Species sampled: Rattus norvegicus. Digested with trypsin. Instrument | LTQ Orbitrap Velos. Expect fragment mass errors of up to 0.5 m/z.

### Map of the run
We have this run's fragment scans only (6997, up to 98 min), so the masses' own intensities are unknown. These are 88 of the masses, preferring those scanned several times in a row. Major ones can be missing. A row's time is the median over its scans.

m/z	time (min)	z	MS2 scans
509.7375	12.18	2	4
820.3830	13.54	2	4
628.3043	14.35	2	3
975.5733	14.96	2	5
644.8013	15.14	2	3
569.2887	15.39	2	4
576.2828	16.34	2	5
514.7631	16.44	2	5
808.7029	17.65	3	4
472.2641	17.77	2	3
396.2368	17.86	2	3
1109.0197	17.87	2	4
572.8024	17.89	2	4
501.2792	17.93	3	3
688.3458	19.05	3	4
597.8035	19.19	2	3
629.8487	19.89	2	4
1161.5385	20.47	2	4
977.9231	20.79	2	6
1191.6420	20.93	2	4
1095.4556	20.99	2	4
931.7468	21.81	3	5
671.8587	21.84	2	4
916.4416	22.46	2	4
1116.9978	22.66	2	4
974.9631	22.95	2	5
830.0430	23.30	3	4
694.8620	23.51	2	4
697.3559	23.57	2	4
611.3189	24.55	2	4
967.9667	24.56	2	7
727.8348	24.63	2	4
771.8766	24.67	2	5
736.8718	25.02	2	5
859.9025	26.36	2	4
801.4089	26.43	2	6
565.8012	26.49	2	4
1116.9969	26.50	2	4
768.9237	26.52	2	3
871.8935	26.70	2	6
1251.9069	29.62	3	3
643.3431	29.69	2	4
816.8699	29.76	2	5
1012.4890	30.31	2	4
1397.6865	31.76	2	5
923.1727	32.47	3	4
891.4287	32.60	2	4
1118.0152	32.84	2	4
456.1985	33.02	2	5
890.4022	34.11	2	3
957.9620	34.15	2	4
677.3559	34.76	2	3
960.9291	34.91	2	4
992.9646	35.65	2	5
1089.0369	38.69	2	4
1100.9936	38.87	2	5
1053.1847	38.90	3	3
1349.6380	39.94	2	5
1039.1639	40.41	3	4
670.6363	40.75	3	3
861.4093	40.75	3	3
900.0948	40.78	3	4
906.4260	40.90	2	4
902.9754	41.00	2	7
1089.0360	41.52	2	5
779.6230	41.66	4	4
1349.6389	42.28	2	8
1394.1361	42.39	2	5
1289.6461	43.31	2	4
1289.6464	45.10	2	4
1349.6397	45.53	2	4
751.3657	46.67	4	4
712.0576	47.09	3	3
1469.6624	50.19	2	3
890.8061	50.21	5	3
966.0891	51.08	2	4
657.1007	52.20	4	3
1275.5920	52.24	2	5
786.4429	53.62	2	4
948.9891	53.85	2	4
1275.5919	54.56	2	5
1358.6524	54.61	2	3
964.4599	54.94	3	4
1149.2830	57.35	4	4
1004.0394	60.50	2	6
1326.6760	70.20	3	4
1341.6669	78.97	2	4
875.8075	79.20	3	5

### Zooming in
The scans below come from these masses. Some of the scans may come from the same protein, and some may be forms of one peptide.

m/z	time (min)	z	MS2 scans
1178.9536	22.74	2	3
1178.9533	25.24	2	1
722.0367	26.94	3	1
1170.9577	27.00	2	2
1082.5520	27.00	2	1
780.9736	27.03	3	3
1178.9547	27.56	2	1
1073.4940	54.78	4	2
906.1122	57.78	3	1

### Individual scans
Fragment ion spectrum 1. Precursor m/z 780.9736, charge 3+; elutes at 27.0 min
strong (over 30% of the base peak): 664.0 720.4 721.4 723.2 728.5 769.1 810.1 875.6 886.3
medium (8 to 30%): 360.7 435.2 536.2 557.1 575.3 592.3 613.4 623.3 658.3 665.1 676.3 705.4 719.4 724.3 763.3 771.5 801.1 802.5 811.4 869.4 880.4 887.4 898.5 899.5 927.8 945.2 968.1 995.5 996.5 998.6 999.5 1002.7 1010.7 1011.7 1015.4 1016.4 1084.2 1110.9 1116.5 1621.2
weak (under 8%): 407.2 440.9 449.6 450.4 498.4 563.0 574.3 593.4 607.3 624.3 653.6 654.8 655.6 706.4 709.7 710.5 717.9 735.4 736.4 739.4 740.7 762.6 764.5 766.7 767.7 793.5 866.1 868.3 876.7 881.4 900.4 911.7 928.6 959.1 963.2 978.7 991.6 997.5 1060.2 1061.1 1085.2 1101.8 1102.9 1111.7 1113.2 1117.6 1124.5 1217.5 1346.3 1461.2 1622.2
Top candidate: GDFSGQMYETTEDC[Carbamidomethyl]PSTMER (prob. 0.99)
Matched peaks:
- 435.2: y3
- 536.2: y4
- 623.3: y5
- 720.4: y6
- 360.7: y6++
- 880.4: y7
- 440.9: y7++
- 995.5: y8
- 1124.5: y9
- 613.4: y10++
- 664.0: y11++
- 728.5: y12++
- 810.1: y13++
- 875.6: y14++
- 968.1: y16++
- 1011.7: y17++
- 407.2: b4
- 592.3: b6
- 723.2: b7
- 886.3: b8
- 1015.4: b9
- 1116.5: b10
- 1217.5: b11
- 811.4: b14++
- 1084.2: b19++
- 654.8: y11-H2O++
- 719.4: y12-H2O++
- 574.3: b6-H2O
- 575.3: b6-NH3
- 868.3: b8-H2O
- 802.5: b14-H2O++
- 593.4: b6 M+1
- 624.3: y5 M+1
- 721.4: y6 M+1
- 724.3: b7 M+1
- 881.4: y7 M+1
- 887.4: b8 M+1
- 996.5: y8 M+1
- 1016.4: b9 M+1
- 1117.6: b10 M+1

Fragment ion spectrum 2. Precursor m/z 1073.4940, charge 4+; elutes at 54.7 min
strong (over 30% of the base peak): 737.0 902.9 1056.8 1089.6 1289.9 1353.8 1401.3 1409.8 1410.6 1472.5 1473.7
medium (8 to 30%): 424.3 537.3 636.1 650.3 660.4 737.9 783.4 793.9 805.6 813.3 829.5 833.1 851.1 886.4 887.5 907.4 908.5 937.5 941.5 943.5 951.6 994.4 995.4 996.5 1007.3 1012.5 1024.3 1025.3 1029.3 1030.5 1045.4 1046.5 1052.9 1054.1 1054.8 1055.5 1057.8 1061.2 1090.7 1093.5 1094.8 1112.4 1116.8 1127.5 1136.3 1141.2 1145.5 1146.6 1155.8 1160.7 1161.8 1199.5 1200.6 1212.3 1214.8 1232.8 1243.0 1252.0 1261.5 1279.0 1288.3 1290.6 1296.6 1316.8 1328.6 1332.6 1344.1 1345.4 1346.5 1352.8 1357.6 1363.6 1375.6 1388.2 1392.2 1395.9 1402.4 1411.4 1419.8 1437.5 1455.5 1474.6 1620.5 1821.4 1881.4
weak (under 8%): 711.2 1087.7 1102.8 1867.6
Top candidate: MMTLAEQQLVDC[Carbamidomethyl]AQNFNNHGC[Carbamidomethyl]QGGLPSQAFEYILYNK isolated at M+1 (prob. 0.55); or MMTLAEQQLVDC[Carbamidomethyl]AQ[Deamidated]NFNNHGC[Carbamidomethyl]QGGLPSQAFEYILYNK (prob. 0.10); or MMTLAEQQLVDC[Carbamidomethyl]AQN[Deamidated]FNNHGC[Carbamidomethyl]QGGLPSQAFEYILYNK (prob. 0.10); or MMTLAEQQ[Deamidated]LVDC[Carbamidomethyl]AQNFNNHGC[Carbamidomethyl]QGGLPSQAFEYILYNK (prob. 0.05)
Matched peaks (best match):
- 424.3: y3
- 537.3: y4
- 650.3: y5
- 813.3: y6
- 1089.6: y8
- 1160.7: y9
- 1375.6: y11
- 1472.5: y12
- 737.0: y12++
- 1279.0: y22++
- 1046.5: b9
- 1145.5: b10
- 711.2: b12++
- 1409.8: b25++
- 1127.5: b10-H2O
- 1090.7: y8 M+1
- 1146.6: b10 M+1
- 1161.8: y9 M+1

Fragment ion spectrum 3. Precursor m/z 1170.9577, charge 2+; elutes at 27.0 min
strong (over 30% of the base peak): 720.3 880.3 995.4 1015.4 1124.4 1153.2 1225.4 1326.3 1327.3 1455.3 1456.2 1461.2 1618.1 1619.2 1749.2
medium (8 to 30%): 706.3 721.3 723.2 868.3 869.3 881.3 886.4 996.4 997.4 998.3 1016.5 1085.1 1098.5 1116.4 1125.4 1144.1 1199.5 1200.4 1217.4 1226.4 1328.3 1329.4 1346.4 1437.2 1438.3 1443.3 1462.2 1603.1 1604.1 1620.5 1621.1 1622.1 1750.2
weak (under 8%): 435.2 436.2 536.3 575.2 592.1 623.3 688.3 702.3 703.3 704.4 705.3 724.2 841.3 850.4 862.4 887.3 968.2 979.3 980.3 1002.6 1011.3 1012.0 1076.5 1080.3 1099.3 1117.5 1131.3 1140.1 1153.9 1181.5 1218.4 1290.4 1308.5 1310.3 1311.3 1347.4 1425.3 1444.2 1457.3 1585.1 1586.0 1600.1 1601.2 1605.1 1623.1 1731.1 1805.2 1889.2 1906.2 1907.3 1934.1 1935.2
The same neutral mass as scan 1, at another charge and at about the same time. The peaks in common include scan 1's y3, y4, y5, y6, y7, y8, y9 and y17++.
Top candidate: GDFSGQMYETTEDC[Carbamidomethyl]PSTMER (prob. 0.99)
Matched peaks:
- 435.2: y3
- 536.3: y4
- 623.3: y5
- 720.3: y6
- 880.3: y7
- 995.4: y8
- 1124.4: y9
- 1225.4: y10
- 1326.3: y11
- 1455.3: y12
- 1011.3: y17++
- 1085.1: y18++
- 592.1: b6
- 723.2: b7
- 886.4: b8
- 1015.4: b9
- 1116.4: b10
- 1217.4: b11
- 1346.4: b12
- 702.3: y6-H2O
- 862.4: y7-H2O
- 1308.5: y11-H2O
- 575.2: b6-NH3
- 705.3: b7-H2O
- 706.3: b7-NH3
- 868.3: b8-H2O
- 1098.5: b10-H2O
- 1199.5: b11-H2O
- 1443.3: b13-H2O
- 721.3: y6 M+1
- 724.2: b7 M+1
- 881.3: y7 M+1
- 887.3: b8 M+1
- 996.4: y8 M+1
- 1016.5: b9 M+1
- 1117.5: b10 M+1
- 1125.4: y9 M+1
- 1218.4: b11 M+1
- 1226.4: y10 M+1
- 1327.3: y11 M+1
- 1347.4: b12 M+1
- 1444.2: b13-H2O M+1
- 1456.2: y12 M+1

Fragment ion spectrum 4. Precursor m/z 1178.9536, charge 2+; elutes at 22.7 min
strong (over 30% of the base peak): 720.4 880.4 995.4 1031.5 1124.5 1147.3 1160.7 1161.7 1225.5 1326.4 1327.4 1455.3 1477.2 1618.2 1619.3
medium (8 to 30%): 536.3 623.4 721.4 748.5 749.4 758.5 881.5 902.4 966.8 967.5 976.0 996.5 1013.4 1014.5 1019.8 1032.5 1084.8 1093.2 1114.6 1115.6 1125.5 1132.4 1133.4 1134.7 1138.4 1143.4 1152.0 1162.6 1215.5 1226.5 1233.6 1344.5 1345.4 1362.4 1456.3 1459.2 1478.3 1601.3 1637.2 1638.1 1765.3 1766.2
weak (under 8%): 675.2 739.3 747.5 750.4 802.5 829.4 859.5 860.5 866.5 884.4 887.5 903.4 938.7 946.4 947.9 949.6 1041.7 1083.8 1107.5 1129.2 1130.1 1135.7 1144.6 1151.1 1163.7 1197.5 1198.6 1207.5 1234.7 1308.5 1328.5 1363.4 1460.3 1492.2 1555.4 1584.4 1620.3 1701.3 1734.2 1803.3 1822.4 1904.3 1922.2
Compared with scan 3, the neutral mass is about 15.99 Da heavier. The peaks in common include that scan's y5, y6, y7, y8, y9, y10, y11 and y12. Moved by the same mass: that scan's b7 to 739.3, b8 to 902.4, b9 to 1031.5, b10 to 1132.4, b11 to 1233.6.
Top candidate: GDFSGQM[Oxidation]YETTEDC[Carbamidomethyl]PSTMER (prob. 0.99)
Matched peaks:
- 536.3: y4
- 623.4: y5
- 720.4: y6
- 880.4: y7
- 995.4: y8
- 1124.5: y9
- 1225.5: y10
- 1326.4: y11
- 1455.3: y12
- 976.0: y16++
- 1093.2: y18++
- 739.3: b7
- 902.4: b8
- 1031.5: b9
- 1132.4: b10
- 1233.6: b11
- 1362.4: b12
- 1107.5: y9-NH3
- 1207.5: y10-H2O
- 1308.5: y11-H2O
- 884.4: b8-H2O
- 1013.4: b9-H2O
- 1215.5: b11-H2O
- 1344.5: b12-H2O
- 721.4: y6 M+1
- 881.5: y7 M+1
- 996.5: y8 M+1
- 1014.5: b9-H2O M+1
- 1032.5: b9 M+1
- 1125.5: y9 M+1
- 1133.4: b10 M+1
- 1226.5: y10 M+1
- 1234.7: b11 M+1
- 1327.4: y11 M+1
- 1363.4: b12 M+1
- 1456.3: y12 M+1

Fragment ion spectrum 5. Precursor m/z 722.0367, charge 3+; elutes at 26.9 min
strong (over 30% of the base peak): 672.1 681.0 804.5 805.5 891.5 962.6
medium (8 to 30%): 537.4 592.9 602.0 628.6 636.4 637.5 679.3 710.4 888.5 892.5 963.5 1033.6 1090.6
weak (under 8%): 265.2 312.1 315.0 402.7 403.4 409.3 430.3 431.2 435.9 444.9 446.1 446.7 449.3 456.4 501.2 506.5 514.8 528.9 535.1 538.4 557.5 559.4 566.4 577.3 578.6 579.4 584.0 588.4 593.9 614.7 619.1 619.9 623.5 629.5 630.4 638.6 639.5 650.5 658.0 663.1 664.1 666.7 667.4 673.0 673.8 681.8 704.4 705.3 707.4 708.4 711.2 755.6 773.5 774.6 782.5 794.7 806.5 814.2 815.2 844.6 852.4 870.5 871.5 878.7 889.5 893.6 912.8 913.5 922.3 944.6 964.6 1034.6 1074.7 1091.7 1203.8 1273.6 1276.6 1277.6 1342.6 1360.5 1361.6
Top candidate: EYRKPVDWGAASPAVQSFR (prob. 0.99)
Matched peaks:
- 409.3: y3
- 537.4: y4
- 636.4: y5
- 707.4: y6
- 804.5: y7
- 891.5: y8
- 962.6: y9
- 1033.6: y10
- 1090.6: y11
- 1276.6: y12
- 679.3: y18+++
- 449.3: b3
- 577.3: b4
- 773.5: b6
- 888.5: b7
- 566.4: b9++
- 602.0: b10++
- 1273.6: b11
- 637.5: b11++
- 681.0: b12++
- 431.2: b3-H2O
- 559.4: b4-H2O
- 870.5: b7-H2O
- 592.9: b10-H2O++
- 628.6: b11-H2O++
- 1342.6: b12-H2O
- 672.1: b12-H2O++
- 538.4: y4 M+1
- 708.4: y6 M+1
- 774.6: b6 M+1
- 805.5: y7 M+1
- 889.5: b7 M+1
- 892.5: y8 M+1
- 963.5: y9 M+1
- 1034.6: y10 M+1
- 1091.7: y11 M+1
- 1277.6: y12 M+1

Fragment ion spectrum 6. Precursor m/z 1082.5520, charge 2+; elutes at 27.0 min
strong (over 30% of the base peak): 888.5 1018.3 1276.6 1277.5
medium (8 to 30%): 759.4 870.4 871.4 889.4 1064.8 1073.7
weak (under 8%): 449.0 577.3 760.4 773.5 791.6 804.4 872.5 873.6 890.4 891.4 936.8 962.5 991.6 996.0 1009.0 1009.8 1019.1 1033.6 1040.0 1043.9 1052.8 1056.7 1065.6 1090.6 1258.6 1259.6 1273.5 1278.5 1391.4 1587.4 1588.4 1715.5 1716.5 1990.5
Same neutral mass as scan 5, at another charge and at about the same time. Shared peaks include scan 5's b3, b7, y7, y8 and y12.
Top candidate: EYRKPVDWGAASPAVQSFR (prob. 0.99)
Matched peaks:
- 804.4: y7
- 891.4: y8
- 1276.6: y12
- 1018.3: y18++
- 449.0: b3
- 888.5: b7
- 1258.6: y12-H2O
- 1259.6: y12-NH3
- 1009.0: y18-H2O++
- 870.4: b7-H2O
- 1073.7: parent-H2O++
- 889.4: b7 M+1
- 1277.5: y12 M+1

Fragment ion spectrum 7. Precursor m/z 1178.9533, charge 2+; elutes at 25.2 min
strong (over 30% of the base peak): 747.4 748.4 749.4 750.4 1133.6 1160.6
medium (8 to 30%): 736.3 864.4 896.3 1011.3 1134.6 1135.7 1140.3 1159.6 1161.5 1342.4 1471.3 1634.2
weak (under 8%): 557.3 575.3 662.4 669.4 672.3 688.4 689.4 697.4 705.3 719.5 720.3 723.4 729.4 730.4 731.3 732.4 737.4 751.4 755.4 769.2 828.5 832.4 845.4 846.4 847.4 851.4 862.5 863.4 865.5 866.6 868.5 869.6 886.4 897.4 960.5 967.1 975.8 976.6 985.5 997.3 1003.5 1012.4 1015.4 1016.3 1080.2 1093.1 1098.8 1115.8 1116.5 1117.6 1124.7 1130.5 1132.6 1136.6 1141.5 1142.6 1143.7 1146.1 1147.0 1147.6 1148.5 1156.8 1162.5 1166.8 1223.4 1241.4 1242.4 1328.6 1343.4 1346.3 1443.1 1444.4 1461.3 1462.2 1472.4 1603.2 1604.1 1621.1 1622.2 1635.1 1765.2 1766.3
Compared with scan 3, the neutral mass is about 15.99 Da heavier. Recurring here: that scan's b9, b10 and b12. Moved by the same mass: scan 3's y6 to 736.3, y7 to 896.3, y8 to 1011.3, y9 to 1140.3, y10 to 1241.4.
Top candidate: GDFSGQMYETTEDC[Carbamidomethyl]PSTM[Oxidation]ER (prob. 0.90)
Matched peaks:
- 736.3: y6
- 896.3: y7
- 1011.3: y8
- 1140.3: y9
- 1241.4: y10
- 1342.4: y11
- 1015.4: b9
- 1116.5: b10
- 1346.3: b12
- 997.3: b9-H2O
- 737.4: y6 M+1
- 897.4: y7 M+1
- 1012.4: y8 M+1
- 1016.3: b9 M+1
- 1242.4: y10 M+1
- 1343.4: y11 M+1

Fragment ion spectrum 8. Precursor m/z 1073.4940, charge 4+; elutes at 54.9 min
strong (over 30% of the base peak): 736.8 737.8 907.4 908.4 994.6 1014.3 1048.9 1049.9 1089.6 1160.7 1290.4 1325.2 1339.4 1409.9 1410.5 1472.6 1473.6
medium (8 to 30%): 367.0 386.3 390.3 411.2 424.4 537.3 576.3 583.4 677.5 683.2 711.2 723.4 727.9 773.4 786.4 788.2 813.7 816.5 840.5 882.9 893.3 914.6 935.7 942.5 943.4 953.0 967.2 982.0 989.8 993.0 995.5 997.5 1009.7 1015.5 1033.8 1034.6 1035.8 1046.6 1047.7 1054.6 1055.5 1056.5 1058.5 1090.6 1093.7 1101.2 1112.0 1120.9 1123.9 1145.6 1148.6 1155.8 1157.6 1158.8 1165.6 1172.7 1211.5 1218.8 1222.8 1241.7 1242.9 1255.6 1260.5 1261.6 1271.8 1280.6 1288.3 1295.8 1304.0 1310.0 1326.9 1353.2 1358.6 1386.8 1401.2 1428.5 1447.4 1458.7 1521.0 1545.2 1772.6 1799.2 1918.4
Top candidate: MMTLAEQQLVDC[Carbamidomethyl]AQNFNNHGC[Carbamidomethyl]QGGLPSQAFEYILYNK isolated at M+1 (prob. 0.90)
Matched peaks:
- 424.4: y3
- 537.3: y4
- 813.7: y6
- 942.5: y7
- 1089.6: y8
- 1160.7: y9
- 1472.6: y12
- 736.8: y12++
- 914.6: y16++
- 994.6: y17++
- 1148.6: y20++
- 677.5: b6
- 1046.6: b9
- 1145.6: b10
- 1260.5: b11
- 1123.9: b19++
- 1353.2: b24++
- 1409.9: b25++
- 1358.6: y11-NH3
- 1014.3: y18-H2O++
- 943.4: y7 M+1
- 1090.6: y8 M+1
- 1473.6: y12 M+1

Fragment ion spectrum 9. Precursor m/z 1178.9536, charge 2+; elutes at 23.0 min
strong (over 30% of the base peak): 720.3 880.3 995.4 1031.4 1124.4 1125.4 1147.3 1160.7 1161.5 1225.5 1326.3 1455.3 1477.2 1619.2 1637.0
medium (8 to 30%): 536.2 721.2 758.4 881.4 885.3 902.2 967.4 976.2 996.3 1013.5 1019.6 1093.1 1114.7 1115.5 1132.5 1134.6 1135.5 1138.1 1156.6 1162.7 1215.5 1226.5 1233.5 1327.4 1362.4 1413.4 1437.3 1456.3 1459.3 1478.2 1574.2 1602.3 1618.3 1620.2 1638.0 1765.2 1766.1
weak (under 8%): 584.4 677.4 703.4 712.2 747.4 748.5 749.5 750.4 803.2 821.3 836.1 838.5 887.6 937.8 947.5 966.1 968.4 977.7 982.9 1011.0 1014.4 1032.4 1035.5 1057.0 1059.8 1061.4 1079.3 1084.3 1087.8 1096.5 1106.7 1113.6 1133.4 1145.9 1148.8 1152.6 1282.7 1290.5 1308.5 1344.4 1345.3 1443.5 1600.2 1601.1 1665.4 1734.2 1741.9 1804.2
The same precursor as scan 4 and at about the same time. The peaks in common include scan 4's y4, y6, y7, y8, y9, y10, y11 and y18++.
Top candidate: GDFSGQM[Oxidation]YETTEDC[Carbamidomethyl]PSTMER (prob. 0.99)
Matched peaks:
- 536.2: y4
- 720.3: y6
- 880.3: y7
- 995.4: y8
- 1124.4: y9
- 1225.5: y10
- 1326.3: y11
- 947.5: y15++
- 1019.6: y17++
- 1093.1: y18++
- 902.2: b8
- 1031.4: b9
- 1132.5: b10
- 1233.5: b11
- 1362.4: b12
- 703.4: y6-NH3
- 1308.5: y11-H2O
- 885.3: b8-NH3
- 1013.5: b9-H2O
- 1215.5: b11-H2O
- 1344.4: b12-H2O
- 881.4: y7 M+1
- 996.3: y8 M+1
- 1032.4: b9 M+1
- 1125.4: y9 M+1
- 1133.4: b10 M+1
- 1226.5: y10 M+1
- 1327.4: y11 M+1
- 1345.3: b12-H2O M+1

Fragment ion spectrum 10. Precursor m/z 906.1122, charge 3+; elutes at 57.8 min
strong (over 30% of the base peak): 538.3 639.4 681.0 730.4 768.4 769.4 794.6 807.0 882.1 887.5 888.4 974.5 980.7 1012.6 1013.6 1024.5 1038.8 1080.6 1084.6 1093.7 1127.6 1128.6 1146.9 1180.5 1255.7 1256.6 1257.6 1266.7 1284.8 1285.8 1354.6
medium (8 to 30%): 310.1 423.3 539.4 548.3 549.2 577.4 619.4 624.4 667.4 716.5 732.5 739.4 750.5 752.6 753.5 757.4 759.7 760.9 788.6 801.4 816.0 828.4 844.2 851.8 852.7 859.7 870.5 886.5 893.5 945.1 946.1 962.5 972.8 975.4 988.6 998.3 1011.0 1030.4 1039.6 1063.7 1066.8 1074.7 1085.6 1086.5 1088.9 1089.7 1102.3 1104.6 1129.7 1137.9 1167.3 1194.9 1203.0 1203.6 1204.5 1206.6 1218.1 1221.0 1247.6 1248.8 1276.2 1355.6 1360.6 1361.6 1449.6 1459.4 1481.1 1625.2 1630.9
Top candidate: APTLEAMRDVYIVQDLM[Oxidation]DTDLYK (prob. 0.99)
Matched peaks:
- 310.1: y2
- 423.3: y3
- 538.3: y4
- 639.4: y5
- 870.5: b8
- 1084.6: b10
- 1247.6: b11
- 624.4: b11++
- 1360.6: b12
- 681.0: b12++
- 730.4: b13++
- 794.6: b14++
- 1285.8: b22++
- 539.4: y4 M+1
- 1085.6: b10 M+1
- 1248.8: b11 M+1
- 1361.6: b12 M+1

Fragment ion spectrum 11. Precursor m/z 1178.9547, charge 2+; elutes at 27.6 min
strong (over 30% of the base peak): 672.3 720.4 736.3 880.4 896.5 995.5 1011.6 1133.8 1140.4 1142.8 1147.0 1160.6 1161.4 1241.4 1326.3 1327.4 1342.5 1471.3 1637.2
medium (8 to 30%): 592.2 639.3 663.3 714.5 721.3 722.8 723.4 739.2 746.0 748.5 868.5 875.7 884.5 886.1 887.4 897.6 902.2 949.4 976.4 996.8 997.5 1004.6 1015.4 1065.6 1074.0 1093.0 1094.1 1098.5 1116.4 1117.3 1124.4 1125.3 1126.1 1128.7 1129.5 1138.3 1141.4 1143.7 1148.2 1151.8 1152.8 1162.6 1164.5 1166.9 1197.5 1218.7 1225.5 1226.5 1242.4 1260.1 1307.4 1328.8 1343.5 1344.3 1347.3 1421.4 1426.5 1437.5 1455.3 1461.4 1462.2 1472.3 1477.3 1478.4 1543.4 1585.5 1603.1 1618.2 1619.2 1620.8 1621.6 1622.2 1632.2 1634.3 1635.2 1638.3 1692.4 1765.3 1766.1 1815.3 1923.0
Same precursor as scan 7, but 2 min later. Recurring here: scan 7's b9, b10, y6, y7, y8, y9, y10 and y11.
Top candidate: GDFSGQMYETTEDC[Carbamidomethyl]PSTM[Oxidation]ER (prob. 0.99)
Matched peaks:
- 639.3: y5
- 736.3: y6
- 896.5: y7
- 1011.6: y8
- 1140.4: y9
- 1241.4: y10
- 1342.5: y11
- 1471.3: y12
- 1093.0: y18++
- 592.2: b6
- 723.4: b7
- 886.1: b8
- 1015.4: b9
- 1116.4: b10
- 1461.4: b13
- 1098.5: b10-H2O
- 897.6: y7 M+1
- 1117.3: b10 M+1
- 1141.4: y9 M+1
- 1242.4: y10 M+1
- 1343.5: y11 M+1
- 1472.3: y12 M+1

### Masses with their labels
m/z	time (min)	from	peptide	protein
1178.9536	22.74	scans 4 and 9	GDFSGQM[Oxidation]YETTEDC[Carbamidomethyl]PSTMER	Crygs
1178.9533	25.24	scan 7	GDFSGQMYETTEDC[Carbamidomethyl]PSTM[Oxidation]ER	Crygs
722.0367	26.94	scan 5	EYRKPVDWGAASPAVQSFR	Crygs
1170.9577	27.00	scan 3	GDFSGQMYETTEDC[Carbamidomethyl]PSTMER	Crygs
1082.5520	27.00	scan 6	EYRKPVDWGAASPAVQSFR	Crygs
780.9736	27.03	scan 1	GDFSGQMYETTEDC[Carbamidomethyl]PSTMER	Crygs
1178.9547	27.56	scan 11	GDFSGQMYETTEDC[Carbamidomethyl]PSTM[Oxidation]ER	Crygs
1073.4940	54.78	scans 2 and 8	MMTLAEQQLVDC[Carbamidomethyl]AQNFNNHGC[Carbamidomethyl]QGGLPSQAFEYILYNK isolated at M+1	Ctsh
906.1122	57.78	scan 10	APTLEAMRDVYIVQDLM[Oxidation]DTDLYK	a variant or close relative of Mapk1

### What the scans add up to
- Scans 1, 3, 4, 5, 6, 7, 9 and 11: 2 peptides of Gamma-crystallin S (Crygs, P0C5E9). These scans cover residues 102-121 and 156-174 of its 178 residues.